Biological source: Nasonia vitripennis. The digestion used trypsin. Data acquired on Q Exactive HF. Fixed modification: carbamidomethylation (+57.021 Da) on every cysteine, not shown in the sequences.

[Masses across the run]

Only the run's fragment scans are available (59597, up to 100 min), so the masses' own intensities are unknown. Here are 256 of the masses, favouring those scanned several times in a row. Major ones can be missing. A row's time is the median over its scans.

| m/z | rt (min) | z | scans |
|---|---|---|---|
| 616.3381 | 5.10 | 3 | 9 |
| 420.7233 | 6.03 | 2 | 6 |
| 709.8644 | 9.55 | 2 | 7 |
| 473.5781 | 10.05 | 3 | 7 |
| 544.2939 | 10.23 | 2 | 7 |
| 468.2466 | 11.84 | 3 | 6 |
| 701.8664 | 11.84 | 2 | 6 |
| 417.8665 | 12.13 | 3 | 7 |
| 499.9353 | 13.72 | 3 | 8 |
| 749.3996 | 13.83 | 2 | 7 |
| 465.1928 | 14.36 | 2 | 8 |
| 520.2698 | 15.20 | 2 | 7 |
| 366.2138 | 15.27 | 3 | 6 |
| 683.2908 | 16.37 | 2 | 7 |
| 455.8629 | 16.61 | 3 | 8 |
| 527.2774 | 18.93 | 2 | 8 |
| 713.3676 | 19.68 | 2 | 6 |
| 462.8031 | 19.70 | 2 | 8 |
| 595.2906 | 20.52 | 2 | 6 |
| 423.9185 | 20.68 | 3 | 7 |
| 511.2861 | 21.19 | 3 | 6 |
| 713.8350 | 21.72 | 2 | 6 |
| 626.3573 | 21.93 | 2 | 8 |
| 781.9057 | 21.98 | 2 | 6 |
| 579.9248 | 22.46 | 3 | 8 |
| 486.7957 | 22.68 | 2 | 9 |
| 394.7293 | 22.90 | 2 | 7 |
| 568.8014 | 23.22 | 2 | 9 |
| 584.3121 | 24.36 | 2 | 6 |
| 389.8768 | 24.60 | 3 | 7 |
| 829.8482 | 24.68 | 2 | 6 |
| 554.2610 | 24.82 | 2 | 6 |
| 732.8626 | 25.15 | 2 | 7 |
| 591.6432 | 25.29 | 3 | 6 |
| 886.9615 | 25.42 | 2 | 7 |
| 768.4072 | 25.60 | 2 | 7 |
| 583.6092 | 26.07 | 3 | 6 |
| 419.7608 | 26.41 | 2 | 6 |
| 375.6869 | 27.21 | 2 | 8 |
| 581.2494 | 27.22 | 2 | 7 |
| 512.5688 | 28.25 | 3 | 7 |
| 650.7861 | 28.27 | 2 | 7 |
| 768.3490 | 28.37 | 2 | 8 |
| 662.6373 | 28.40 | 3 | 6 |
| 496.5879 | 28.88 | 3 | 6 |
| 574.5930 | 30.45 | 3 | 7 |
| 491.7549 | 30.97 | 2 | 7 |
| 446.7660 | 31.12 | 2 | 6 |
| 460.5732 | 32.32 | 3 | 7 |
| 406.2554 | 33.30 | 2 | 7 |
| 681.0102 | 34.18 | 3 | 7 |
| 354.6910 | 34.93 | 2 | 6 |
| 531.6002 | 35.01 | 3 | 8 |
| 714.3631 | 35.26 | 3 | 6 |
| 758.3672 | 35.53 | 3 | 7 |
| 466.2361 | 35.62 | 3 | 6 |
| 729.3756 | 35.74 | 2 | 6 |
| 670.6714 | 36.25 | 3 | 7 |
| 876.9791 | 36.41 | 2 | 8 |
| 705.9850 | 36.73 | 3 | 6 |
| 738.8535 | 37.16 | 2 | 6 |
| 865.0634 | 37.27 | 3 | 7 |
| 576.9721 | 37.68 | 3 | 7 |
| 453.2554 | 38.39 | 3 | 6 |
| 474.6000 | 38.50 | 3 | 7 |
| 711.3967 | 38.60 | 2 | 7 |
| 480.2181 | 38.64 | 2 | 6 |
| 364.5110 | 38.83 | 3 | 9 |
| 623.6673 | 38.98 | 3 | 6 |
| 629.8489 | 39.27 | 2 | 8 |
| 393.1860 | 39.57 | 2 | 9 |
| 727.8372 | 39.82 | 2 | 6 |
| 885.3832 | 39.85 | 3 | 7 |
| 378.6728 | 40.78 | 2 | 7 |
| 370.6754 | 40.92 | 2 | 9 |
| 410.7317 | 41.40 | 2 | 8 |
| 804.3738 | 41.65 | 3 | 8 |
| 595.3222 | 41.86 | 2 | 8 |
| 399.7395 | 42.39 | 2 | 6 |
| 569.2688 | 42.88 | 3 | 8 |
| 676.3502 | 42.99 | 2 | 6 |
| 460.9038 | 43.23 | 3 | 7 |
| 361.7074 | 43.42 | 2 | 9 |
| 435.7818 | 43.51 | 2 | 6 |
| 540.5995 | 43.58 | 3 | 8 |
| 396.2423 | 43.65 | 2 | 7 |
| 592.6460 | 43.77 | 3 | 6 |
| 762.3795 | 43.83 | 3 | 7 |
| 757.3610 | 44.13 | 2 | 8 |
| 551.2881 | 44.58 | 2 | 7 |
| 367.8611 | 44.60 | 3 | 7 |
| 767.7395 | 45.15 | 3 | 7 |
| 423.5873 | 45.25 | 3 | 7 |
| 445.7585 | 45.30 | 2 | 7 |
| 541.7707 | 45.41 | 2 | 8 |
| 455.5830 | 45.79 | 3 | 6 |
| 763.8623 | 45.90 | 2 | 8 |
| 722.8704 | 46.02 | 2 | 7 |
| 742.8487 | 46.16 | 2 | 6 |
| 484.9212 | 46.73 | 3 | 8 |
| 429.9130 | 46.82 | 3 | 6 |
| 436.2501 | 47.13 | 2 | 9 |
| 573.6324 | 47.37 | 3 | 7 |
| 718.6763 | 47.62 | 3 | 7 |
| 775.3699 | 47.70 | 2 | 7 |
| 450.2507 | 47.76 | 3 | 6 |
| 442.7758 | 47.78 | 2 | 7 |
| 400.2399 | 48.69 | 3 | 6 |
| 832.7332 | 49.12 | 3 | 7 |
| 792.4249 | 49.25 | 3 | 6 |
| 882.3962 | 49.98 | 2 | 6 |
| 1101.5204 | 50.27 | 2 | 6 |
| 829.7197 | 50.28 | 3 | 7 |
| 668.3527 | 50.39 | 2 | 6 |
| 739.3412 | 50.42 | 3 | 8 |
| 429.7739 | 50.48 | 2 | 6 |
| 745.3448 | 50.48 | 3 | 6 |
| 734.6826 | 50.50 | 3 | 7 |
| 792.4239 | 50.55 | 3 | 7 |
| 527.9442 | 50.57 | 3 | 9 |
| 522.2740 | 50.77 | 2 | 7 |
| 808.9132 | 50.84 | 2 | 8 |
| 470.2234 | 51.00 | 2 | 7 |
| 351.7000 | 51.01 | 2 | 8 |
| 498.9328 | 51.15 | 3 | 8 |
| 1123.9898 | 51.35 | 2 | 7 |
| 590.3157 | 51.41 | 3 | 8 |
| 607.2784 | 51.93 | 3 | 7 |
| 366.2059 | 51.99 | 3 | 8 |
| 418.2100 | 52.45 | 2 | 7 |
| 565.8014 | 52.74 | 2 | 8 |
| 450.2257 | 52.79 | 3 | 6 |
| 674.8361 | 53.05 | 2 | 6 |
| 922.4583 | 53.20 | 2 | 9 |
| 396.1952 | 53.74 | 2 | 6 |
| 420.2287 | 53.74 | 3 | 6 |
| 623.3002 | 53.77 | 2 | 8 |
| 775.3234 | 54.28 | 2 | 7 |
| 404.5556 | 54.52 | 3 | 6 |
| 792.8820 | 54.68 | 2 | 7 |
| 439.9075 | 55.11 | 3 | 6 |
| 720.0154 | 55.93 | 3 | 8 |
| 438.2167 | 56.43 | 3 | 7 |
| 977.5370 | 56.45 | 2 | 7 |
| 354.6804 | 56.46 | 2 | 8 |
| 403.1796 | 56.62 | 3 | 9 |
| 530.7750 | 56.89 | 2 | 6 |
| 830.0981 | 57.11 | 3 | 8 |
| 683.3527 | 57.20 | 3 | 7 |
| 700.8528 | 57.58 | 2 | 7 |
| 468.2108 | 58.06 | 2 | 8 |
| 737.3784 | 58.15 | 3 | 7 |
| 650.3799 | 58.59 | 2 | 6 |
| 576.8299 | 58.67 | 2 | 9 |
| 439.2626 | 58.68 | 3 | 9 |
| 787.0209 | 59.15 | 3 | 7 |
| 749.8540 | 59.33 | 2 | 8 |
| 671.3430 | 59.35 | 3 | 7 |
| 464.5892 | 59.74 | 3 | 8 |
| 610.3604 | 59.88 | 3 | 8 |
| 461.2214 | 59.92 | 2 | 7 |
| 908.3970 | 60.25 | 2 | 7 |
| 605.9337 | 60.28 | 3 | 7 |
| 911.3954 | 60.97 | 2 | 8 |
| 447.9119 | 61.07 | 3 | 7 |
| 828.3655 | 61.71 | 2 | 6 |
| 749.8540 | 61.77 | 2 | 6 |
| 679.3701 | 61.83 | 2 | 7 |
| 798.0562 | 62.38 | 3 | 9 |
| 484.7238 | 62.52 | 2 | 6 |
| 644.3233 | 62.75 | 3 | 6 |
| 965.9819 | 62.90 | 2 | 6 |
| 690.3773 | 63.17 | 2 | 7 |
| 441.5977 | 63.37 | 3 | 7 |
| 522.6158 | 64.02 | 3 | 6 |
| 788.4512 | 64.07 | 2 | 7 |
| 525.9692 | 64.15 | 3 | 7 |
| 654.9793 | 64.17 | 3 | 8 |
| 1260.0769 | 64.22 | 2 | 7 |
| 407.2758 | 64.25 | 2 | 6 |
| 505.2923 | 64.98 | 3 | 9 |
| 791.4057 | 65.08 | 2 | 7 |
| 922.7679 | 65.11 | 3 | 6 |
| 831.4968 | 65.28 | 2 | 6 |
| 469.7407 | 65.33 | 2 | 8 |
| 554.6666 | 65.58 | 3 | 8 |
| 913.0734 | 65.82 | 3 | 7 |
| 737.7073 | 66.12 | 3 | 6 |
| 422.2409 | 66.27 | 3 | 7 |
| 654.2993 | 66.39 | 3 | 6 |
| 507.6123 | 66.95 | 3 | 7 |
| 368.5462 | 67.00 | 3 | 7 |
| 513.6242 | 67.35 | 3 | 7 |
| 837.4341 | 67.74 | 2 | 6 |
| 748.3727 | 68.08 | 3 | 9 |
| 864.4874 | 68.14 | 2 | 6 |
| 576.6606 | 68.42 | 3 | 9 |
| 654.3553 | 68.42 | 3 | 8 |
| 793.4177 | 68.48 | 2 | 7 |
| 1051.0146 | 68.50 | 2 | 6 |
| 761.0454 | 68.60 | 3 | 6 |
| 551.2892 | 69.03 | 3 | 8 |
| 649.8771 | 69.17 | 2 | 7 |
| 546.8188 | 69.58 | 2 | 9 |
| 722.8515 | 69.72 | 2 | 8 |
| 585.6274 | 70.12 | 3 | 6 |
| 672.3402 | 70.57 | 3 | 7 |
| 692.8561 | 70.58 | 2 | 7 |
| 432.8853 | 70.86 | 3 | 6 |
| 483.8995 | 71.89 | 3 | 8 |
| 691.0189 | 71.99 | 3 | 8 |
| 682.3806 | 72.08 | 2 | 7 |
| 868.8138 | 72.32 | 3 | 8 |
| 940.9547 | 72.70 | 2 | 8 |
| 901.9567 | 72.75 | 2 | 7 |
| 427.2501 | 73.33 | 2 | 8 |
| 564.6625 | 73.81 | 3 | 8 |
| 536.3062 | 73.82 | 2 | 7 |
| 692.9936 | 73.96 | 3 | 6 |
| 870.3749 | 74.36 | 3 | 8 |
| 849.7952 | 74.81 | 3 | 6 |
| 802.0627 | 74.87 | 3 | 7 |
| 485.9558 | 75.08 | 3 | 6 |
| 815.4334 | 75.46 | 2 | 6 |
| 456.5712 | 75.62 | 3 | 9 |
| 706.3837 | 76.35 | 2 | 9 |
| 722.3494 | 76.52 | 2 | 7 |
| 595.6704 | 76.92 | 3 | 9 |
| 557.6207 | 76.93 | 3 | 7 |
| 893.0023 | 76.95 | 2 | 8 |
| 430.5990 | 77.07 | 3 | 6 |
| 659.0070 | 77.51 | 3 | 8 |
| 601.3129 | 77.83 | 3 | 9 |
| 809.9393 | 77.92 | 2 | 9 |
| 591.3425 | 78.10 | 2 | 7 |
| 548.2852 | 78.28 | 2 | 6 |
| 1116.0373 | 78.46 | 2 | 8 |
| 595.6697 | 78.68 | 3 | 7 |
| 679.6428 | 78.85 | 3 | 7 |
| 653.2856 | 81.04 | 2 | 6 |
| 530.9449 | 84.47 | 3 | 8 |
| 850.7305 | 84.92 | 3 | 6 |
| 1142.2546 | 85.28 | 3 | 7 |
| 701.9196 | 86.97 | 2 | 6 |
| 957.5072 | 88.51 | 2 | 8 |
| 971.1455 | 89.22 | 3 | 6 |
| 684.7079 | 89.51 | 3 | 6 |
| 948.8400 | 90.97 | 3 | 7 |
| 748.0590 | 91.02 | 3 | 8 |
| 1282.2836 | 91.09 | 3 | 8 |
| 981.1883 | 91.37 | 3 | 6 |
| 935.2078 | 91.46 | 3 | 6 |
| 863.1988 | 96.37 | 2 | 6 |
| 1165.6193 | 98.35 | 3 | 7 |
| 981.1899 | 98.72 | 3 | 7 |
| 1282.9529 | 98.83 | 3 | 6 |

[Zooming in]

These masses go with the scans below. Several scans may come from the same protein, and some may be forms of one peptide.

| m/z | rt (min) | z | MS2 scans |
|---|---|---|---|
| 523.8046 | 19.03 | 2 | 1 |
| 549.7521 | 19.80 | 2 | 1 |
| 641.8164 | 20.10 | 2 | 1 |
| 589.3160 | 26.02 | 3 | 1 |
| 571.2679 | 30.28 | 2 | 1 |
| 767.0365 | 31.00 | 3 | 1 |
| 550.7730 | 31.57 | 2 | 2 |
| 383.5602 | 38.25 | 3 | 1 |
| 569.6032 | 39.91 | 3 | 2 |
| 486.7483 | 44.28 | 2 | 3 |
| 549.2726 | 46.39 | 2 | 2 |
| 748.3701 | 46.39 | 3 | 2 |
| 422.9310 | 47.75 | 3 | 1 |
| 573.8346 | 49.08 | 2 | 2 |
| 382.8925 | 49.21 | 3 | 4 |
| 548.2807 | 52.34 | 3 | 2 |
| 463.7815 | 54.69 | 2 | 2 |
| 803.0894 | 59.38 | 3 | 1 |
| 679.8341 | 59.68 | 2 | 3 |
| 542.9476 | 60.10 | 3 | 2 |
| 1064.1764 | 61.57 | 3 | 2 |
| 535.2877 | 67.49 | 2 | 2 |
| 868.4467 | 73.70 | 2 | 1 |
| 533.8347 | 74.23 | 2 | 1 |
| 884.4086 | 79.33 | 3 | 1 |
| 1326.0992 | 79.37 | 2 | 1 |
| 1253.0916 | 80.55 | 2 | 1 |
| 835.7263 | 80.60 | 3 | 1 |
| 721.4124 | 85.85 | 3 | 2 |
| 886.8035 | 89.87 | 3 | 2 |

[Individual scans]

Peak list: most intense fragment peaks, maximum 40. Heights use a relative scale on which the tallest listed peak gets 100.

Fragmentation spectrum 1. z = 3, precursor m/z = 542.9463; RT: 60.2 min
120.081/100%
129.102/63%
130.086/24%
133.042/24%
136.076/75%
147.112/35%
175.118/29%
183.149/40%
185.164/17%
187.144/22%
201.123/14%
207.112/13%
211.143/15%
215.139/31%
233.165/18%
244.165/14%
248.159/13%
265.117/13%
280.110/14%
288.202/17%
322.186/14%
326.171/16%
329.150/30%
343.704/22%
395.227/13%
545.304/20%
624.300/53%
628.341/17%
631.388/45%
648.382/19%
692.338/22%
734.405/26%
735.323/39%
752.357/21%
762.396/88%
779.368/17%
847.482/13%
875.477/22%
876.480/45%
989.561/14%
Assignments:
Imm-F 120.081
y(1)-H2O 129.102
y(1)-NH3 130.086
y(1) 147.112
a(2) 185.164
y(2) 248.159
y(3) 395.227
y(6) 624.300
a(6) 734.405
y(7)-NH3 735.323
y(7) 752.357
b(6) 762.396
a(7) 847.482
b(7) 875.477
Likeliest peptide: VIRDFMIQGGDFTK 0.90

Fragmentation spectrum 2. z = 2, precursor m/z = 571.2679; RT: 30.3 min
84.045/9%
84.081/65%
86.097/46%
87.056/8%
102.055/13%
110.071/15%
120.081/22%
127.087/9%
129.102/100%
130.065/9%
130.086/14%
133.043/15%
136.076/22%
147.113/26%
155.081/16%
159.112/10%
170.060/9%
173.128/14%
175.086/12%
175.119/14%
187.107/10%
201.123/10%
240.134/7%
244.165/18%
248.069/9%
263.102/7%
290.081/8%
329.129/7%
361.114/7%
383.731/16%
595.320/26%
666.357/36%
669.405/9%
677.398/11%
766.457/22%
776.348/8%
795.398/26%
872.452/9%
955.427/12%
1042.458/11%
Assignments:
Imm-E-H2O 84.045
Imm-L/I 86.097
Imm-E 102.055
Imm-C(cam) 133.043
Imm-Y 136.076
a(2) 159.112
y(1) 175.119
b(2) 187.107
b(3)-H2O 329.129
internal CEA 361.114
y(5) 595.320
y(6) 666.357
y(7) 795.398
y(8) 955.427
y(9) 1042.458
Likeliest peptide: VSCEAGSYIR 0.99

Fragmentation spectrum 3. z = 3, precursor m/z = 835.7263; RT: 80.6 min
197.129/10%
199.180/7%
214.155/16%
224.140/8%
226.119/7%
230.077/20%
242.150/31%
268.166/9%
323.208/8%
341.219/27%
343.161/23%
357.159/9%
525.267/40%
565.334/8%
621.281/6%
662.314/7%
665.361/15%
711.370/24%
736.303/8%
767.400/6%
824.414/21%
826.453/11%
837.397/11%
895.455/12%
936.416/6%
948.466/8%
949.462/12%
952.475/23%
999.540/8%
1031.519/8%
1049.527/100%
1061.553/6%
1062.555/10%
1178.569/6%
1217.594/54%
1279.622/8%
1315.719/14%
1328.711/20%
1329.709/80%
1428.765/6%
Assignments:
internal PGA 226.119
y(11)(2+) 525.267
y(5) 565.334
b(6) 662.314
y(7) 767.400
y(8) 824.414
y(9) 895.455
b(9)-NH3 936.416
y(10) 952.475
y(11)-H2O 1031.519
y(11) 1049.527
y(12) 1178.569
y(13) 1279.622
Likeliest peptide: LANEYAGSFCLTEPGAGSDAFSLK 0.90
Likely co-fragmented peptide: QLVPGLLLVDNGTDSK [z=2] - b(2) 242.150, b(3) 341.219, y(6) 621.281, y(9) 948.466, y(10) 1061.553, y(13) 1328.711

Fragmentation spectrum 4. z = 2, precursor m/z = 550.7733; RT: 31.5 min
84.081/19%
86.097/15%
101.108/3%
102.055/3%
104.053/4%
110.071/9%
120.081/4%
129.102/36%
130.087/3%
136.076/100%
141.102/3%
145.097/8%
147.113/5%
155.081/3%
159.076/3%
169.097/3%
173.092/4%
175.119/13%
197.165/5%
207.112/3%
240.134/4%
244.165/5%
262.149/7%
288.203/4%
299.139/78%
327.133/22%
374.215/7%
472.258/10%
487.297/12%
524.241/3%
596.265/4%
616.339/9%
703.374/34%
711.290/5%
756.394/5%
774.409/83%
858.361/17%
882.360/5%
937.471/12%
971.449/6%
Assignments:
Imm-L/I 86.097
Imm-E 102.055
Imm-Y 136.076
internal AS 159.076
y(1) 175.119
a(2) 299.139
b(2) 327.133
y(3) 374.215
y(4) 487.297
y(5) 616.339
y(6) 703.374
y(7)-H2O 756.394
y(7) 774.409
y(8) 937.471
Likeliest peptide: YYASEIAQR 0.99
Likely co-fragmented peptide: KIFDEYER [z=2] - y(4) 596.265, y(5) 711.290, y(6) 858.361, y(7) 971.449

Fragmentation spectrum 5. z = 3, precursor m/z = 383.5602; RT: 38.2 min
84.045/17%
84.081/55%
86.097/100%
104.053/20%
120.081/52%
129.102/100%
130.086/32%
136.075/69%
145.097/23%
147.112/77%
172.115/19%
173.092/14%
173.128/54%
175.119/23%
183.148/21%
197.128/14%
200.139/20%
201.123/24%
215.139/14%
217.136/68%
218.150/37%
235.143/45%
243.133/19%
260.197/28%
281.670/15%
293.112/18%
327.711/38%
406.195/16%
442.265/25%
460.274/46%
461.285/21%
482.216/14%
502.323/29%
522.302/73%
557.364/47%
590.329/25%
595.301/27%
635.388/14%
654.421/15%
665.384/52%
Assignments:
Imm-E-H2O 84.045
Imm-K-NH3 84.081
Imm-L/I 86.097
Imm-F 120.081
y(1)-H2O 129.102
y(1)-NH3 130.086
y(1) 147.112
a(2) 173.128
y(2)-H2O 200.139
b(2) 201.123
y(2) 218.150
y(4)-H2O 442.265
y(4) 460.274
b(5) 590.329
Likeliest peptide: TVKNFVELAK 0.99

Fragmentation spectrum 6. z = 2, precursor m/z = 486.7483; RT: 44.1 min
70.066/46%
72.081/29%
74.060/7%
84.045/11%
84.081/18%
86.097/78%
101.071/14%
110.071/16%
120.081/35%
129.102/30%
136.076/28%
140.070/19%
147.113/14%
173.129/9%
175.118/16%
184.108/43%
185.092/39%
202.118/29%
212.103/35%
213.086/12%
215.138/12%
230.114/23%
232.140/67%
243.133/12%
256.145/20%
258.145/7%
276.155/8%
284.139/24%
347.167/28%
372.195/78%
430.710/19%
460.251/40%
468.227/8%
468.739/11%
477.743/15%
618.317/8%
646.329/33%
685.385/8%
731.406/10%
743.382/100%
Assignments:
Imm-P 70.066
Imm-T 74.060
Imm-Q-NH3 84.045
Imm-L/I 86.097
a(1) 101.071
y(1) 175.118
a(2) 202.118
b(2)-H2O 212.103
b(2)-NH3 213.086
b(2) 230.114
y(2) 232.140
internal PW-CO 256.145
internal PW 284.139
y(3) 347.167
y(6)(2+) 372.195
y(4) 460.251
precursor-H2O(2+) 477.743
y(5) 646.329
y(6) 743.382
Likeliest peptide: QTPWLDGR 0.99

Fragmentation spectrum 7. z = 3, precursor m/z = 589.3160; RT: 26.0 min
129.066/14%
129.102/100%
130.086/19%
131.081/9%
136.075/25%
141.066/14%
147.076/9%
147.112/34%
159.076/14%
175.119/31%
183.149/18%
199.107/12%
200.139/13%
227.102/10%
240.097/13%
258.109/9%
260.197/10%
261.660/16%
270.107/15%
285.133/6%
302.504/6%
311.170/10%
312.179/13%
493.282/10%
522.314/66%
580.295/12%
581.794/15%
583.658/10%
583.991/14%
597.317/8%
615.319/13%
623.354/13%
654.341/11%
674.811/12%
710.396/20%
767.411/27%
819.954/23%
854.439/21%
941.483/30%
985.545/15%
Assignments:
y(1) 175.119
y(4)(2+) 261.660
y(2) 312.179
y(4) 522.314
b(5)-H2O 597.317
b(5) 615.319
y(5) 623.354
y(6) 710.396
y(7) 767.411
y(8) 854.439
y(9) 941.483
Likeliest peptide: TKHFTPLSSGSTPLHR 0.98

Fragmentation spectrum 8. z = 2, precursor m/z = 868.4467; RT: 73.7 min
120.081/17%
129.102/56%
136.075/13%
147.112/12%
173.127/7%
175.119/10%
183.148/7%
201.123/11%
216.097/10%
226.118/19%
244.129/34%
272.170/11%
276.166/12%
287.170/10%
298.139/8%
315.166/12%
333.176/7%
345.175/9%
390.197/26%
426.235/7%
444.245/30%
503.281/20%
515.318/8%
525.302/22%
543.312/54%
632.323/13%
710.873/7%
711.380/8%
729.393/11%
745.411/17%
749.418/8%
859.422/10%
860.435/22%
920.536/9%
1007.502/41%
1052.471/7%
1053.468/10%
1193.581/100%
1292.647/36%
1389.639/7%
Assignments:
Imm-F 120.081
y(1)-H2O 129.102
y(1) 147.112
a(2) 173.127
b(2) 201.123
internal DK 244.129
b(3)-H2O 298.139
y(3)-H2O 315.166
y(3) 333.176
internal TDK 345.175
y(4) 390.197
b(4)-H2O 426.235
b(4) 444.245
y(5) 503.281
a(5) 515.318
b(5)-H2O 525.302
b(5) 543.312
y(6) 632.323
y(12)(2+) 710.873
b(6)-H2O 711.380
b(6) 729.393
y(7) 745.411
y(8) 860.435
y(9) 1007.502
y(10) 1193.581
y(11) 1292.647
Likeliest peptide: VTDKVWFDIEIGGEK 0.99

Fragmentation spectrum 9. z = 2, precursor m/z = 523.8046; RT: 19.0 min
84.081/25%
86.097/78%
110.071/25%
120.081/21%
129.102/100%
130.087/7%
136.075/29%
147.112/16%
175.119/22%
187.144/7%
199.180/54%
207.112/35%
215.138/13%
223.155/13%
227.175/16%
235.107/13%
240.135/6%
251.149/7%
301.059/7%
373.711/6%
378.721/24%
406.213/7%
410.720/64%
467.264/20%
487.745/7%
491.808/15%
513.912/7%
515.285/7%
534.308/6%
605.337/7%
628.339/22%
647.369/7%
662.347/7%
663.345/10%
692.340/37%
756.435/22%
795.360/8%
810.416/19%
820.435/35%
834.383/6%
Assignments:
Imm-K-NH3 84.081
Imm-L/I 86.097
y(1) 175.119
a(2) 199.180
b(2) 227.175
y(7)-CH4SO(2+) 378.721
y(7)(2+) 410.720
y(8)(2+) 467.264
precursor-CH4SO(2+) 491.808
precursor-NH3(2+) 515.285
y(6)-CH4SO 628.339
y(6) 692.340
y(7)-CH4SO 756.435
y(7) 820.435
Likeliest peptide: IIKGM[Oxidation]DVVR 0.70

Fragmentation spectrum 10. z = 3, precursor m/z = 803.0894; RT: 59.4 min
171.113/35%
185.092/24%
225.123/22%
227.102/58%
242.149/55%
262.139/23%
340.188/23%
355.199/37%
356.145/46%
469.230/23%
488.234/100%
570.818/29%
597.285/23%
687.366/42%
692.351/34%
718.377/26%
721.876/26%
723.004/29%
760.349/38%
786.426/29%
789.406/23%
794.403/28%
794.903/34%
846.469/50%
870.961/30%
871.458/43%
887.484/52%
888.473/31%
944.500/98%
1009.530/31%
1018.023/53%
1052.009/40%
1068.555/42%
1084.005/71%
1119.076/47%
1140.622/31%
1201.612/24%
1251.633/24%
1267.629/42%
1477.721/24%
Assignments:
b(2) 171.113
internal PE 227.102
y(2) 262.139
b(4)-H2O 355.199
y(4) 488.234
y(11)(2+) 570.818
y(6) 687.366
y(7) 786.426
y(16)(2+) 870.961
y(16)(2+) isotope 871.458
y(8) 887.484
y(17)(2+) 944.500
y(18)-NH3(2+) 1009.530
y(18)(2+) 1018.023
y(19)(2+) 1068.555
y(20)(2+) 1119.076
y(11) 1140.622
b(11) 1267.629
Likeliest peptide: GITTFFVERDTPGVTVAKPEDK 0.99

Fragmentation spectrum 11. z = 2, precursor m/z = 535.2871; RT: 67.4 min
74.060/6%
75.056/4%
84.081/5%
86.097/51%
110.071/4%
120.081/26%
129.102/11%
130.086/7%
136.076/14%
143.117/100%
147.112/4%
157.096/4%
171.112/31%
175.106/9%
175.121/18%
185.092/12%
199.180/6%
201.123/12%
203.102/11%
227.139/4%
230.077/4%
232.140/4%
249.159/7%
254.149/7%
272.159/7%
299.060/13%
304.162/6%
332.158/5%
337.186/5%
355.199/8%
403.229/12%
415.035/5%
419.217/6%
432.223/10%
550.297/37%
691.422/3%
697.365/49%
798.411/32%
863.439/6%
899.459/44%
Assignments:
Imm-T 74.060
Imm-L/I 86.097
Imm-F 120.081
a(2) 143.117
b(2) 171.112
internal TT-CO 175.106
y(1) 175.121
internal TT-H2O 185.092
internal TT 203.102
b(3)-H2O 254.149
b(3) 272.159
y(2) 304.162
b(4)-H2O 355.199
y(3) 403.229
y(4) 550.297
y(5) 697.365
y(6) 798.411
y(7) 899.459
Likeliest peptide: GITTFFVER 0.99

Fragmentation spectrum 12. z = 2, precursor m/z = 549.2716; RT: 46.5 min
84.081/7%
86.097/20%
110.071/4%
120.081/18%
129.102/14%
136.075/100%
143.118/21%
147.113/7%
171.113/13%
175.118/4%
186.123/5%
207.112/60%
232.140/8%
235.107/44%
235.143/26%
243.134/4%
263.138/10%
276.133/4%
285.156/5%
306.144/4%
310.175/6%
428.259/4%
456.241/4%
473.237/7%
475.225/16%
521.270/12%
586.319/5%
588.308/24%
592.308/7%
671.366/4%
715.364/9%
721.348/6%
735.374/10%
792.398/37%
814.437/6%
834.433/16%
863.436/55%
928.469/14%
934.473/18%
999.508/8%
Assignments:
Imm-L/I 86.097
Imm-F 120.081
Imm-Y 136.075
y(1) 175.118
a(2) 207.112
y(2) 232.140
b(2) 235.107
internal AGF 276.133
b(3) 306.144
y(4) 475.225
y(5) 588.308
y(6) 735.374
y(7) 792.398
y(8) 863.436
y(9) 934.473
Likeliest peptide: YAAGFLNEGR 0.99
Likely co-fragmented peptide: VANVELYYK [z=2] - y(1) 147.113, b(2) 171.113, b(3) 285.156, y(2) 310.175, y(3) 473.237, y(4) 586.319, y(5) 715.364, y(6) 814.437, y(7) 928.469, y(8) 999.508

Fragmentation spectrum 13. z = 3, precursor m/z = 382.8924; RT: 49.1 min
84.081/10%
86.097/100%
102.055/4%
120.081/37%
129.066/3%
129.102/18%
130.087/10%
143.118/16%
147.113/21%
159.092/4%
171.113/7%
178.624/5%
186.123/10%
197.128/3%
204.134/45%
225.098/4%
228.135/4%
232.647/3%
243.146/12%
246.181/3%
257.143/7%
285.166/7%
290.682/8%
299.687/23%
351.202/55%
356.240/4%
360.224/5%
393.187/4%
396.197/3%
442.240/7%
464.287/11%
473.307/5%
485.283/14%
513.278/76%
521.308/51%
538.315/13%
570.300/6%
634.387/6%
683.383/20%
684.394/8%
Assignments:
Imm-K-NH3 84.081
Imm-L/I 86.097
Imm-E 102.055
Imm-F 120.081
b(2) 129.066
y(1)-H2O 129.102
y(1)-NH3 130.087
internal IG-CO 143.118
y(1) 147.113
internal IG 171.113
y(2)-H2O 186.123
y(2) 204.134
y(4)(2+) 232.647
b(5)(2+) 257.143
b(3) 285.166
y(3) 351.202
internal GRVE 442.240
y(4) 464.287
a(5) 485.283
b(5) 513.278
y(5) 521.308
y(10)(2+) 538.315
y(6) 634.387
b(7) 683.383
Likeliest peptide: AGRVEIGLFGK 0.99

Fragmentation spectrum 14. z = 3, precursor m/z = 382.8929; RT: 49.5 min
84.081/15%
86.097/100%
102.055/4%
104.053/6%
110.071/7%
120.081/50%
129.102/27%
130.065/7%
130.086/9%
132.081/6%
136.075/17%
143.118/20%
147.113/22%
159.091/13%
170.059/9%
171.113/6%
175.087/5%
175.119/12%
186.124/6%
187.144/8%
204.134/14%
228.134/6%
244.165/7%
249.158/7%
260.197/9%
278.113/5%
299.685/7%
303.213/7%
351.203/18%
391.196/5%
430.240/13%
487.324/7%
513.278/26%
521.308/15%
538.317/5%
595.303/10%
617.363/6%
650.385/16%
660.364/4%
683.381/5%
Same precursor as scan 13 and at about the same time. The peaks in common include scan 13's b(5), b(7), y(1), y(2), y(3), y(5) and y(10)(2+).
Assignments:
Imm-K-NH3 84.081
Imm-L/I 86.097
Imm-E 102.055
Imm-F 120.081
y(1)-H2O 129.102
y(1)-NH3 130.086
internal IG-CO 143.118
y(1) 147.113
internal IG 171.113
y(2)-H2O 186.124
y(2) 204.134
y(3) 351.203
b(5) 513.278
y(5) 521.308
y(10)(2+) 538.317
y(6)-NH3 617.363
b(7) 683.381
Likeliest peptide: AGRVEIGLFGK 0.99

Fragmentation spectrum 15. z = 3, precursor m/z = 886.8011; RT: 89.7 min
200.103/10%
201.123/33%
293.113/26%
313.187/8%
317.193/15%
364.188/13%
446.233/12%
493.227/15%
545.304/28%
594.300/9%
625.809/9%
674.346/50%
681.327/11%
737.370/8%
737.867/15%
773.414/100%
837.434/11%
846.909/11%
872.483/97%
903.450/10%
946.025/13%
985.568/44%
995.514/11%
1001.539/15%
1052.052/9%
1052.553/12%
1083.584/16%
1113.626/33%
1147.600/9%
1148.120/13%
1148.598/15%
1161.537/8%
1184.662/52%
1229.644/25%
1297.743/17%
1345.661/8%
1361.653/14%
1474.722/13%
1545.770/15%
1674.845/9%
Assignments:
internal AQ 200.103
b(2) 201.123
internal YE 293.113
internal QIA 313.187
y(3) 317.193
b(3) 364.188
y(4) 446.233
b(4) 493.227
y(5) 545.304
y(6) 674.346
b(11)(2+) 681.327
b(12)(2+) 737.867
y(7) 773.414
y(8) 872.483
y(17)(2+) 946.025
y(9) 985.568
y(18)-NH3(2+) 1001.539
y(19)(2+) 1083.584
y(10) 1113.626
y(20)(2+) 1148.120
y(11) 1184.662
y(21)(2+) 1229.644
y(12) 1297.743
b(11) 1361.653
b(12) 1474.722
b(13) 1545.770
Likeliest peptide: SIYEFQSLQHQIAQIVVEVEAAR 0.99

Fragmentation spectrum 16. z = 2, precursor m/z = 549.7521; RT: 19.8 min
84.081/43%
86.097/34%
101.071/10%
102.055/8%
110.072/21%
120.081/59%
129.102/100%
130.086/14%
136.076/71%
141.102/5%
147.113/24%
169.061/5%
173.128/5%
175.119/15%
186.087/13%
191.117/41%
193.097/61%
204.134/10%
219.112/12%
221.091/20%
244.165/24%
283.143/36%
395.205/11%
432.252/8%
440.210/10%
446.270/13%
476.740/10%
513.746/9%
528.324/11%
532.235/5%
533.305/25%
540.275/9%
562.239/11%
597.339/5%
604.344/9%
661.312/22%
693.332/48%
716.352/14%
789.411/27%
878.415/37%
Assignments:
Imm-L/I 86.097
Imm-Q 101.071
Imm-Y 136.076
y(1) 175.119
a(2) 193.097
b(2) 221.091
y(4) 446.270
y(5) 533.305
y(6) 693.332
y(8) 878.415
Likeliest peptide: GYGQCSGTIR 0.99

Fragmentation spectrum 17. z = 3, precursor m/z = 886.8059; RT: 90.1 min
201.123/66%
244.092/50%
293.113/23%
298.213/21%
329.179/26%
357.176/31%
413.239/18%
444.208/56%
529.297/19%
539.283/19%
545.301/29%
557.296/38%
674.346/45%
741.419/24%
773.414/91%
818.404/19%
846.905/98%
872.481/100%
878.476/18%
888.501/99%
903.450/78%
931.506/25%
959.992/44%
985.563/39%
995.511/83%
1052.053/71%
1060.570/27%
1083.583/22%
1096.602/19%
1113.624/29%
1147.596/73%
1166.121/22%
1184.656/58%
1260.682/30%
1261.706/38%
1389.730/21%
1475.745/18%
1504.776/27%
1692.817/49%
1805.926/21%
Same precursor as scan 15 and at about the same time. Recurring here: scan 15's y(5), y(6), y(7), y(8), y(9), y(10), y(11) and y(19)(2+).
Assignments:
b(2) 201.123
y(5) 545.301
y(6) 674.346
y(7) 773.414
y(8) 872.481
y(9) 985.563
y(19)(2+) 1083.583
y(10)-NH3 1096.602
y(10) 1113.624
y(11) 1184.656
Likeliest peptide: SIYEFQSLQHQIAQIVVEVEAAR 0.90
Likely co-fragmented peptide: SLQDIIAILGMDELSEEDKLTVAR [z=3] - b(3) 329.179, b(4) 444.208, y(10) 1147.596, y(11) 1260.682, y(15) 1692.817

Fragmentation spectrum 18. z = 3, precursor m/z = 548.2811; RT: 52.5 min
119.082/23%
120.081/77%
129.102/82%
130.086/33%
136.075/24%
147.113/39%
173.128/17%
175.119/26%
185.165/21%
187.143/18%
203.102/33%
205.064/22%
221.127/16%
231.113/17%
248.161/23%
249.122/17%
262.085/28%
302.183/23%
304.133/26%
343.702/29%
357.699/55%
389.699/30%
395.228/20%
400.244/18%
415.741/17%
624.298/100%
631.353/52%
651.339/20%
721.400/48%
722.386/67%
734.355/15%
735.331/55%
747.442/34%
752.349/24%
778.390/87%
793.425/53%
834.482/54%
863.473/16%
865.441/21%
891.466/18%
Compared with scan 1, this peptide measures about 16.00 Da heavier. Recurring here: scan 1's y(1), y(2), y(3), y(6) and y(7). Shifted by that mass: scan 1's b(6) to 778.390, b(7) to 891.466.
Assignments:
Imm-F 120.081
y(1)-H2O 129.102
y(1)-NH3 130.086
y(1) 147.113
a(2) 185.165
internal FT-CO 221.127
internal FT-H2O 231.113
y(2) 248.161
internal FT 249.122
b(6)(2+) 389.699
y(3) 395.228
y(6) 624.298
b(5) 631.353
y(7)-NH3 735.331
y(7) 752.349
b(6) 778.390
a(7) 863.473
y(8) 865.441
b(7) 891.466
Likeliest peptide: VIRDFM[Oxidation]IQGGDFTK 0.99

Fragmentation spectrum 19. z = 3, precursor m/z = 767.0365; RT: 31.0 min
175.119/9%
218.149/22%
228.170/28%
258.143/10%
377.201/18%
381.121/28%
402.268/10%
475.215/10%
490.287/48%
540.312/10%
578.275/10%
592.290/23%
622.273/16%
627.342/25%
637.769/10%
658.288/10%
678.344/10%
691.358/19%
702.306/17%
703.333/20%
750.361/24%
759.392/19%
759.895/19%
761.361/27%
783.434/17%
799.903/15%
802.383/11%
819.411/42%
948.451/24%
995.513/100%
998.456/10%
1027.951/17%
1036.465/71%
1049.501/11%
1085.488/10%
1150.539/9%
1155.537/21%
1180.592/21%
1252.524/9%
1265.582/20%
Assignments:
y(2) 218.149
b(2) 228.170
y(6) 592.290
y(7) 691.358
precursor-NH3(3+) 761.361
y(8)-NH3 802.383
y(8) 819.411
y(9) 948.451
y(19)-NH3(2+) 1027.951
y(19)(2+) 1036.465
y(10) 1049.501
y(11) 1150.539
y(12) 1265.582
Likeliest peptide: VKTEEN[Deamidated]GFKDTTEQVSEASAK 0.80

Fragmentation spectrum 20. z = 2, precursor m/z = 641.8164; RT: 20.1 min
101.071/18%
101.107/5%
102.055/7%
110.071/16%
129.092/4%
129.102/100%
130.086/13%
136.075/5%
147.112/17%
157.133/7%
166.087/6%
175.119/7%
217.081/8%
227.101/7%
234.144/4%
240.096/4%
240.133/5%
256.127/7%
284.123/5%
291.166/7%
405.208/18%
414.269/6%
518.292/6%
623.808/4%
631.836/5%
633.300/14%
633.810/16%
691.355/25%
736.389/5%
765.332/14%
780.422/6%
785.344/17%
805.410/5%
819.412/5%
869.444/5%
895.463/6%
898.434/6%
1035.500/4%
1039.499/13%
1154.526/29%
Assignments:
a(1) 101.107
y(1)-H2O 129.102
y(1)-NH3 130.086
Imm-Y 136.075
y(1) 147.112
b(2)-NH3 227.101
y(2) 234.144
b(3)-NH3 284.123
y(3) 291.166
y(4) 405.208
y(5) 518.292
precursor-NH3(2+) 633.300
b(7) 765.332
y(7) 780.422
y(10) 1039.499
y(11) 1154.526
Likeliest peptide: KDGSDYVINGSK 0.99

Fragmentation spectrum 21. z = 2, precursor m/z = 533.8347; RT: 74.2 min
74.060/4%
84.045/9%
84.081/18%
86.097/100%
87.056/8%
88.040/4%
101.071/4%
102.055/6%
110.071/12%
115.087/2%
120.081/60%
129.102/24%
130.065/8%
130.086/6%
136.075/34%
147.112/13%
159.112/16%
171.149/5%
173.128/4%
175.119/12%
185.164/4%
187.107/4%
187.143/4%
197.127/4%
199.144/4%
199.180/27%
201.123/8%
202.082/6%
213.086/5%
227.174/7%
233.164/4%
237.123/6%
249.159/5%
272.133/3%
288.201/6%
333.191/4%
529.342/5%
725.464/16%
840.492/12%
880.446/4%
Assignments:
Imm-L/I 86.097
Imm-D 88.040
y(1) 175.119
a(2) 199.180
b(2) 227.174
y(5) 529.342
y(7) 725.464
y(8) 840.492
Likeliest peptide: IIDPVLALGR 0.90

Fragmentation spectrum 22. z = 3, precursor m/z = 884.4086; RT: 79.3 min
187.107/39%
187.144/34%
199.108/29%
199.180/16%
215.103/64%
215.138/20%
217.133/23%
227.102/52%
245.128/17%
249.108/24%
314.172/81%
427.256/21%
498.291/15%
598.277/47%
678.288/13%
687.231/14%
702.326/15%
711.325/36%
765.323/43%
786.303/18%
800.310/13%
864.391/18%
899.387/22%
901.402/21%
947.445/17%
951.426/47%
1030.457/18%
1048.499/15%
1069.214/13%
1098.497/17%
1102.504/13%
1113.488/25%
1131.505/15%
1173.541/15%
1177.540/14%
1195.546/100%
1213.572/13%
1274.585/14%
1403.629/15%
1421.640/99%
Assignments:
a(2) 187.107
internal PE-CO 199.108
b(2) 215.103
internal PF-CO 217.133
internal PE 227.102
internal PF 245.128
y(2) 249.108
b(3) 314.172
b(4) 427.256
b(5) 498.291
y(11)(2+) 598.277
y(6) 678.288
y(13)-H2O(2+) 702.326
y(13)(2+) 711.325
y(7) 765.323
y(8) 864.391
b(9) 901.402
y(9) 951.426
b(10) 1030.457
y(10) 1098.497
b(11)-H2O 1113.488
b(11) 1131.505
y(11)-H2O 1177.540
y(11) 1195.546
y(13)-H2O 1403.629
y(13) 1421.640
Likeliest peptide: DVVIADCGAETVPEPFSVSKDDATE 0.99

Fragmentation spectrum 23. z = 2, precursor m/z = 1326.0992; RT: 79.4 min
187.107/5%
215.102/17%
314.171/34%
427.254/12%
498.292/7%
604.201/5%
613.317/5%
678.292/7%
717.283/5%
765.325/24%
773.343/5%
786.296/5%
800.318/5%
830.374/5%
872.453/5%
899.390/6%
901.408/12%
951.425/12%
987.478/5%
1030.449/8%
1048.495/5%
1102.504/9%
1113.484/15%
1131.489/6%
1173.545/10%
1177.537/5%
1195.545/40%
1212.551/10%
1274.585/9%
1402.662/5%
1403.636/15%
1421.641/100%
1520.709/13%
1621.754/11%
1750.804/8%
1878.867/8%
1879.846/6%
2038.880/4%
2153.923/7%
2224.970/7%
The same neutral mass as scan 22, in a different charge state and at about the same time. Shared peaks include scan 22's b(9), b(10), b(11), y(6), y(7), y(9), y(11) and y(13).
Assignments:
a(2) 187.107
b(2) 215.102
b(3) 314.171
b(4) 427.254
b(5) 498.292
b(6) 613.317
y(6) 678.292
y(7) 765.325
b(7) 773.343
b(8) 830.374
b(9) 901.408
y(9) 951.425
b(10) 1030.449
b(11)-H2O 1113.484
b(11) 1131.489
y(11)-H2O 1177.537
y(11) 1195.545
b(12)-H2O 1212.551
y(13)-H2O 1403.636
y(13) 1421.641
y(14) 1520.709
y(15) 1621.754
y(16) 1750.804
y(18) 1878.867
y(19) 2038.880
y(20) 2153.923
y(21) 2224.970
Likeliest peptide: DVVIADCGAETVPEPFSVSKDDATE 0.99

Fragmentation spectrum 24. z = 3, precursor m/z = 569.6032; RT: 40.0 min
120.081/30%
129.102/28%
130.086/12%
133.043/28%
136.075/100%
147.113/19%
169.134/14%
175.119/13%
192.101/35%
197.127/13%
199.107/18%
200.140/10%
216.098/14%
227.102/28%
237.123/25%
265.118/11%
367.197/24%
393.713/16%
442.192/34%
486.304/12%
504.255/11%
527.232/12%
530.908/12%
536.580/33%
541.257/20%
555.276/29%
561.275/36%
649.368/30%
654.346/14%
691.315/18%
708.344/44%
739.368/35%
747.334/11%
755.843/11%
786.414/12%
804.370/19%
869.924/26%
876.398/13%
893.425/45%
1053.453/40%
Assignments:
Imm-F 120.081
y(1)-H2O 129.102
y(1)-NH3 130.086
Imm-C(cam) 133.043
Imm-Y 136.075
y(1) 147.113
a(2) 169.134
b(2) 197.127
internal PE-CO 199.107
internal TN 216.098
internal PE 227.102
y(3) 367.197
internal PETN 442.192
y(4) 504.255
y(9)(2+) 527.232
y(14)(3+) 536.580
b(5) 541.257
internal PETNI 555.276
y(5) 561.275
b(6) 654.346
y(12)(2+) 691.315
y(6) 708.344
y(13)-NH3(2+) 747.334
y(13)(2+) 755.843
y(14)(2+) 804.370
y(8)-NH3 876.398
y(8) 893.425
y(9) 1053.453
Likeliest peptide: VPETNICGQFGHGYK 0.99

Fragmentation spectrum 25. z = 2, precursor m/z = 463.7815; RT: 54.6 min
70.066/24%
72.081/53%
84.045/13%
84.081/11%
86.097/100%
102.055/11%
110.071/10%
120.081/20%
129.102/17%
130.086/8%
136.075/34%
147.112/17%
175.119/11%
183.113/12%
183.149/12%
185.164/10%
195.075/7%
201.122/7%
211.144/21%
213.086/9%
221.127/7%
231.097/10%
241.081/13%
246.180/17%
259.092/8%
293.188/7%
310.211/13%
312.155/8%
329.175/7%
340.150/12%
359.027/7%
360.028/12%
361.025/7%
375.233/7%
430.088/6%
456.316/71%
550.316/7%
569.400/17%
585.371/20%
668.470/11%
Assignments:
Imm-P 70.066
Imm-V 72.081
Imm-E-H2O 84.045
Imm-K-NH3 84.081
Imm-L/I 86.097
a(1) 102.055
y(1)-H2O 129.102
y(1)-NH3 130.086
y(1) 147.112
internal LP-CO 183.149
internal LP 211.144
a(2) 231.097
b(2)-H2O 241.081
y(2) 246.180
b(2) 259.092
internal VLP 310.211
b(3)-H2O 340.150
y(4) 456.316
y(5) 569.400
y(6) 668.470
Likeliest peptide: EEVLPLVK 0.99

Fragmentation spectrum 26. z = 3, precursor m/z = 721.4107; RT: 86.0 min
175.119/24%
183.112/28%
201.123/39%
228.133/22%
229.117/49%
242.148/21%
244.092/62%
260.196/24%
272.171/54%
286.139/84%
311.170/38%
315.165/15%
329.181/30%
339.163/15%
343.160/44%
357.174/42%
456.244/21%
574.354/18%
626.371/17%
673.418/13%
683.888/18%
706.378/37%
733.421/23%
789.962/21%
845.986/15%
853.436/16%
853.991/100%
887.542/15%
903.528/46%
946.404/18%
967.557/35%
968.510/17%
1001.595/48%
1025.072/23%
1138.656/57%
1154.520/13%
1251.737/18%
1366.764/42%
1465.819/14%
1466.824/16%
Assignments:
a(2) 201.123
internal GAV 228.133
b(2) 229.117
internal GAL 242.148
internal DGA 244.092
y(2) 260.196
b(3) 286.139
internal NSL 315.165
a(4) 329.181
b(4)-H2O 339.163
internal DGAV 343.160
b(4) 357.174
b(5) 456.244
y(5) 574.354
y(11)(2+) 626.371
y(6) 673.418
y(12)(2+) 683.888
y(13)(2+) 733.421
y(14)(2+) 789.962
y(16)(2+) 853.991
y(17)(2+) 903.528
y(19)(2+) 967.557
y(9) 1001.595
y(20)(2+) 1025.072
y(10) 1138.656
y(11) 1251.737
y(12) 1366.764
y(13) 1465.819
y(13) isotope 1466.824
Likeliest peptide: IDGAVGALVDIHNTLVNSLIK 0.99

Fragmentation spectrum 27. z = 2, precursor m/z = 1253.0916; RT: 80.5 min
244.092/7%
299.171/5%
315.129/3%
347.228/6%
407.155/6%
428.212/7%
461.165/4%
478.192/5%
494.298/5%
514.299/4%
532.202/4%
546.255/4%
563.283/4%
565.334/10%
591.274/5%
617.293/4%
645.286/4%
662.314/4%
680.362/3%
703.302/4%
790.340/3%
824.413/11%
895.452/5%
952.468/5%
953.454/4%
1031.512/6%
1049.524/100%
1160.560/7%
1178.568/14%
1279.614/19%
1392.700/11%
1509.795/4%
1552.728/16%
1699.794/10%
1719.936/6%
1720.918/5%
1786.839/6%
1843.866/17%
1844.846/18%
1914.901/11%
The same neutral mass as scan 3, in a different charge state and at about the same time. The peaks in common include scan 3's b(6), y(5), y(8), y(9), y(10), y(11), y(12) and y(13).
Assignments:
internal NE 244.092
b(3) 299.171
internal ANE 315.129
y(3) 347.228
internal NEY 407.155
b(4) 428.212
internal ANEY 478.192
y(4) 494.298
a(5) 563.283
y(5) 565.334
b(5) 591.274
b(6)-NH3 645.286
b(6) 662.314
y(6) 680.362
y(8) 824.413
y(9) 895.452
y(10) 952.468
y(11)-H2O 1031.512
y(11) 1049.524
y(12)-H2O 1160.560
y(12) 1178.568
y(13) 1279.614
y(14) 1392.700
y(15) 1552.728
y(16) 1699.794
y(17) 1786.839
y(18) 1843.866
y(19) 1914.901
Likeliest peptide: LANEYAGSFCLTEPGAGSDAFSLK 0.90

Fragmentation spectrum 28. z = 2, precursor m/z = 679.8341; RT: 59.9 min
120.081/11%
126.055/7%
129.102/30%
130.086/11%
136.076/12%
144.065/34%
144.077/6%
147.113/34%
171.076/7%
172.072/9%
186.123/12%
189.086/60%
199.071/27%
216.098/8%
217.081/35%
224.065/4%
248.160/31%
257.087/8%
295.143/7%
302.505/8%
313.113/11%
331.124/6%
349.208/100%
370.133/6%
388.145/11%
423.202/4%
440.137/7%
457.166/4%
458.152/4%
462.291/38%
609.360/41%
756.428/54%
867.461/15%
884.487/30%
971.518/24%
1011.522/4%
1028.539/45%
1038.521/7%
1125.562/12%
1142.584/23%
Assignments:
Imm-F 120.081
y(1)-H2O 129.102
y(1)-NH3 130.086
internal NG-CO 144.077
y(1) 147.113
internal NG 172.072
a(2) 189.086
b(2)-H2O 199.071
internal TN 216.098
b(2) 217.081
y(2) 248.160
internal FF 295.143
b(3)-H2O 313.113
b(3) 331.124
y(3) 349.208
b(4)-H2O 370.133
b(4) 388.145
internal QFF 423.202
b(5)-H2O 457.166
b(5)-NH3 458.152
y(4) 462.291
y(5) 609.360
y(6) 756.428
y(7)-NH3 867.461
y(7) 884.487
y(8) 971.518
y(9)-NH3 1011.522
y(9) 1028.539
y(10)-NH3 1125.562
y(10) 1142.584
Likeliest peptide: DTNGSQFFITTK 0.99

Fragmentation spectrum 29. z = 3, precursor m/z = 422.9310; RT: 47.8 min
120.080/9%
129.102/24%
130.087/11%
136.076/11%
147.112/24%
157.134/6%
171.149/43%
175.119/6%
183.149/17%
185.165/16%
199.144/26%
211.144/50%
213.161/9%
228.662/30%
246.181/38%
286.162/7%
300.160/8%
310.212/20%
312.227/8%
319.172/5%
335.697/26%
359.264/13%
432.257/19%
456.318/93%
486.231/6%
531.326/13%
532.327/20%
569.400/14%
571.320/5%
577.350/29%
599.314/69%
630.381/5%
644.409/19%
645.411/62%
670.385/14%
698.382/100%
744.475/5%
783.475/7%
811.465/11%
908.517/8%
Compared with scan 25, the neutral mass is about 340.22 Da heavier. Recurring here: that scan's y(1), y(2), y(4) and y(5). Shifted by that mass: scan 25's b(2) to 599.314 (b(5) here).
Assignments:
y(1)-H2O 129.102
y(1)-NH3 130.087
y(1) 147.112
a(2) 157.134
internal LP-CO 183.149
internal VL-CO 185.165
internal LP 211.144
internal VL 213.161
y(4)(2+) 228.662
y(2) 246.181
b(5)(2+) 300.160
internal VLP 310.212
y(3) 359.264
y(4) 456.318
internal AREE 486.231
y(5) 569.400
a(5) 571.320
y(10)(2+) 577.350
b(5) 599.314
a(6) 670.385
b(6) 698.382
a(7) 783.475
b(7) 811.465
b(8) 908.517
Likeliest peptide: LAREEVLPLVK 0.99
Likely co-fragmented peptide: VVLVLSGR [z=2] - y(1) 175.119, b(2) 199.144, b(3) 312.227, y(3) 319.172, y(4) 432.257, y(5) 531.326, y(6) 644.409

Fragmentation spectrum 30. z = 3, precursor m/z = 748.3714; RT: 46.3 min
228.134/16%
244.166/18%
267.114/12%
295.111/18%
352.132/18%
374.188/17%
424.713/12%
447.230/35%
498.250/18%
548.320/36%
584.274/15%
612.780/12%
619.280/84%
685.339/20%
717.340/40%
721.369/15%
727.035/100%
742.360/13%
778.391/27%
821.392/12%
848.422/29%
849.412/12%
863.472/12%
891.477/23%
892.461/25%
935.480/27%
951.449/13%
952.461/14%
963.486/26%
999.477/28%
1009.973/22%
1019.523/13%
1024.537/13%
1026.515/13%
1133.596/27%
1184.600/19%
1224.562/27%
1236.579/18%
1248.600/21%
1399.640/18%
Relative to scan 18, the neutral mass is about 600.27 Da heavier. The peaks in common include scan 18's b(6) and b(7). Shifted by that mass: scan 18's y(2) to 848.422 (y(9) here), y(6) to 1224.562 (y(13) here).
Assignments:
y(8)(2+) 374.188
y(9)(2+) 424.713
y(5) 447.230
y(10)(2+) 498.250
y(12)(2+) 584.274
y(13)(2+) 612.780
y(7) 619.280
precursor-CH4SO(3+) 727.035
precursor-H2O(3+) 742.360
b(6) 778.391
y(9) 848.422
b(7) 891.477
b(8) 1019.523
b(10) 1133.596
b(11)-CH4SO 1184.600
y(13) 1224.562
b(11) 1248.600
Likeliest peptide: VIRDFM[Oxidation]IQGGDFTKGDGTGGR 0.90

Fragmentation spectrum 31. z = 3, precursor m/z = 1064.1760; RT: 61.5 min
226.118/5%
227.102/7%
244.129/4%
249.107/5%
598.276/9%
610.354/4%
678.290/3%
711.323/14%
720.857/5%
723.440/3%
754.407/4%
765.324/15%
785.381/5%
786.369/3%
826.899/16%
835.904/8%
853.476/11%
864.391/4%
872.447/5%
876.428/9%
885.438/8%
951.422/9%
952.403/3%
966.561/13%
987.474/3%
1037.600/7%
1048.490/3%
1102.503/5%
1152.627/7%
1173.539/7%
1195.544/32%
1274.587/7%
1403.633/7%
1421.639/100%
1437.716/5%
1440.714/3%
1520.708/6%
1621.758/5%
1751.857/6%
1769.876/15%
Relative to scan 22, this peptide measures about 539.30 Da heavier. Shared peaks include that scan's y(6), y(7), y(8), y(9), y(11), y(11)(2+), y(13) and y(13)(2+). Moved by the same mass: scan 22's b(2) to 754.407 (b(7) here), b(3) to 853.476 (b(8) here), b(4) to 966.561 (b(9) here), b(5) to 1037.600 (b(10) here), b(9) to 1440.714 (b(14) here).
Assignments:
b(2)-H2O 226.118
b(2)-NH3 227.102
b(2) 244.129
y(2) 249.107
y(11)(2+) 598.276
internal PAKDVV 610.354
y(6) 678.290
y(13)(2+) 711.323
b(14)(2+) 720.857
b(7) 754.407
y(7) 765.324
b(15)(2+) 785.381
b(16)-H2O(2+) 826.899
b(16)(2+) 835.904
b(8) 853.476
y(8) 864.391
b(17)-H2O(2+) 876.428
b(17)(2+) 885.438
y(9) 951.422
b(9) 966.561
b(10) 1037.600
b(11) 1152.627
y(11) 1195.544
y(13)-H2O 1403.633
y(13) 1421.639
b(14) 1440.714
y(14) 1520.708
y(15) 1621.758
b(17)-H2O 1751.857
b(17) 1769.876
Likeliest peptide: DKPAKDVVIADCGAETVPEPFSVSKDDATE 0.99

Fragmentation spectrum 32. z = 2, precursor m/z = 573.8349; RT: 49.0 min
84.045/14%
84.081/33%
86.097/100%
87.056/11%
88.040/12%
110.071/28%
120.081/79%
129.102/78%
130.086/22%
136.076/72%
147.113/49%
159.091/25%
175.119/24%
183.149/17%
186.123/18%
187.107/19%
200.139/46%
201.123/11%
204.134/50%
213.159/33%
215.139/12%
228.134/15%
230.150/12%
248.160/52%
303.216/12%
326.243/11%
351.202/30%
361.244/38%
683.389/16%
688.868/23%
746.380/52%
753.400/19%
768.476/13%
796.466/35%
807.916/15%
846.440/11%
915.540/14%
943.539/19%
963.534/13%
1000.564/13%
Same neutral mass as scan 13, in a different charge state and at about the same time. Recurring here: scan 13's b(7), y(1), y(2) and y(3).
Assignments:
Imm-E-H2O 84.045
Imm-K-NH3 84.081
Imm-L/I 86.097
Imm-F 120.081
y(1)-H2O 129.102
y(1)-NH3 130.086
y(1) 147.113
y(2)-H2O 186.123
y(2)-NH3 187.107
y(2) 204.134
y(3) 351.202
b(7) 683.389
a(8) 768.476
b(8) 796.466
a(9) 915.540
b(9) 943.539
b(10) 1000.564
Likeliest peptide: AGRVEIGLFGK 0.90

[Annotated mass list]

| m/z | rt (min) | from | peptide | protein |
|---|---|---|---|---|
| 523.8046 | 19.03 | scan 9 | IIKGM[Oxidation]DVVR (uncertain) | Peptidyl-prolyl cis-trans isomerase (A0A7M7GIP1), if the peptide is right |
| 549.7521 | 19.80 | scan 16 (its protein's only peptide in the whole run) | GYGQCSGTIR | Kazal-like domain-containing protein (A0A7M7GFR1) (rests on one peptide) |
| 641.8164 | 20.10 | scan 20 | KDGSDYVINGSK | Short/branched chain specific acyl-CoA dehydrogenase, mitochondrial (A0A7M7G5K5) |
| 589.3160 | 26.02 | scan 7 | TKHFTPLSSGSTPLHR | Uncharacterized protein (A0A7M6UL74) |
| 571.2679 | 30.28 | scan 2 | VSCEAGSYIR | Uncharacterized protein (A0A7M6UL74) |
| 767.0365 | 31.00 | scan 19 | VKTEEN[Deamidated]GFKDTTEQVSEASAK (uncertain) | Uncharacterized protein (A0A7M6UL74), if the peptide is right |
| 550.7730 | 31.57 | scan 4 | YYASEIAQR | Short/branched chain specific acyl-CoA dehydrogenase, mitochondrial (A0A7M7G5K5) |
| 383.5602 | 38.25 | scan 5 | TVKNFVELAK | Peptidyl-prolyl cis-trans isomerase (A0A7M7GIP1) |
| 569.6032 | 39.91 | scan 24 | VPETNICGQFGHGYK | Short/branched chain specific acyl-CoA dehydrogenase, mitochondrial (A0A7M7G5K5) |
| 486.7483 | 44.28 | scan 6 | QTPWLDGR | Peptidyl-prolyl cis-trans isomerase (A0A7M7GIP1) |
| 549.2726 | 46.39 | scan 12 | YAAGFLNEGR | Short/branched chain specific acyl-CoA dehydrogenase, mitochondrial (A0A7M7G5K5) |
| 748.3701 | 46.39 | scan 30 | VIRDFM[Oxidation]IQGGDFTKGDGTGGR | Peptidyl-prolyl cis-trans isomerase (A0A7M7GIP1) |
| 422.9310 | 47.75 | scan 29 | LAREEVLPLVK | Short/branched chain specific acyl-CoA dehydrogenase, mitochondrial (A0A7M7G5K5) |
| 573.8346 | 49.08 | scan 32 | AGRVEIGLFGK | Peptidyl-prolyl cis-trans isomerase (A0A7M7GIP1) |
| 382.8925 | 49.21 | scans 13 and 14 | AGRVEIGLFGK | Peptidyl-prolyl cis-trans isomerase (A0A7M7GIP1) |
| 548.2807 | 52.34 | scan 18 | VIRDFM[Oxidation]IQGGDFTK | Peptidyl-prolyl cis-trans isomerase (A0A7M7GIP1) |
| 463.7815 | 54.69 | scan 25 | EEVLPLVK | Short/branched chain specific acyl-CoA dehydrogenase, mitochondrial (A0A7M7G5K5) |
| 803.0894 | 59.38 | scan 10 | GITTFFVERDTPGVTVAKPEDK | Short/branched chain specific acyl-CoA dehydrogenase, mitochondrial (A0A7M7G5K5) |
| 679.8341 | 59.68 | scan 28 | DTNGSQFFITTK | Peptidyl-prolyl cis-trans isomerase (A0A7M7GIP1) |
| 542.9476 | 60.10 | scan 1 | VIRDFMIQGGDFTK | Peptidyl-prolyl cis-trans isomerase (A0A7M7GIP1) |
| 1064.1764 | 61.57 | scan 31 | DKPAKDVVIADCGAETVPEPFSVSKDDATE | Peptidyl-prolyl cis-trans isomerase (A0A7M7GIP1) |
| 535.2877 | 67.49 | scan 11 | GITTFFVER | Short/branched chain specific acyl-CoA dehydrogenase, mitochondrial (A0A7M7G5K5) |
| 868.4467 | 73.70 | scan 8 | VTDKVWFDIEIGGEK | Peptidyl-prolyl cis-trans isomerase (A0A7M7GIP1) |
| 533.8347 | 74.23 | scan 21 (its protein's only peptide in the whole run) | IIDPVLALGR | RING-type domain-containing protein (A0A7M7IUU3) (rests on one peptide) |
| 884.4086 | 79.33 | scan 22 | DVVIADCGAETVPEPFSVSKDDATE | Peptidyl-prolyl cis-trans isomerase (A0A7M7GIP1) |
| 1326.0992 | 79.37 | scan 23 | DVVIADCGAETVPEPFSVSKDDATE | Peptidyl-prolyl cis-trans isomerase (A0A7M7GIP1) |
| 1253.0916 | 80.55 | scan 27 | LANEYAGSFCLTEPGAGSDAFSLK | Short/branched chain specific acyl-CoA dehydrogenase, mitochondrial (A0A7M7G5K5) |
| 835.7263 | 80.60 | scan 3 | LANEYAGSFCLTEPGAGSDAFSLK | Short/branched chain specific acyl-CoA dehydrogenase, mitochondrial (A0A7M7G5K5) |
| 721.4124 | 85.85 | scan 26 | IDGAVGALVDIHNTLVNSLIK | Short/branched chain specific acyl-CoA dehydrogenase, mitochondrial (A0A7M7G5K5) |
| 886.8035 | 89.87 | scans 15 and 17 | SIYEFQSLQHQIAQIVVEVEAAR | Short/branched chain specific acyl-CoA dehydrogenase, mitochondrial (A0A7M7G5K5) |

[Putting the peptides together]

- Scans 1, 5, 6, 8, 13, 14, 18, 22, 23, 28, 30, 31 and 32: 9 peptides of Peptidyl-prolyl cis-trans isomerase (A0A7M7GIP1). These scans cover residues 30-55, 60-69, 84-104, 134-153 and 179-208 of its 208 residues. Scan 9 may belong here too.
- Scans 2 and 7: 2 peptides of Uncharacterized protein (A0A7M6UL74). These scans cover residues 54-69 and 206-215 of its 518 residues. Scan 19 may belong here too.
- Scans 3, 4, 10, 11, 12, 15, 17, 20, 24, 25, 26, 27 and 29: 11 peptides of Short/branched chain specific acyl-CoA dehydrogenase, mitochondrial (A0A7M7G5K5). These scans cover residues 54-64, 114-134, 149-172, 177-188, 214-235, 253-277, 308-330 and 355-363 of its 416 residues.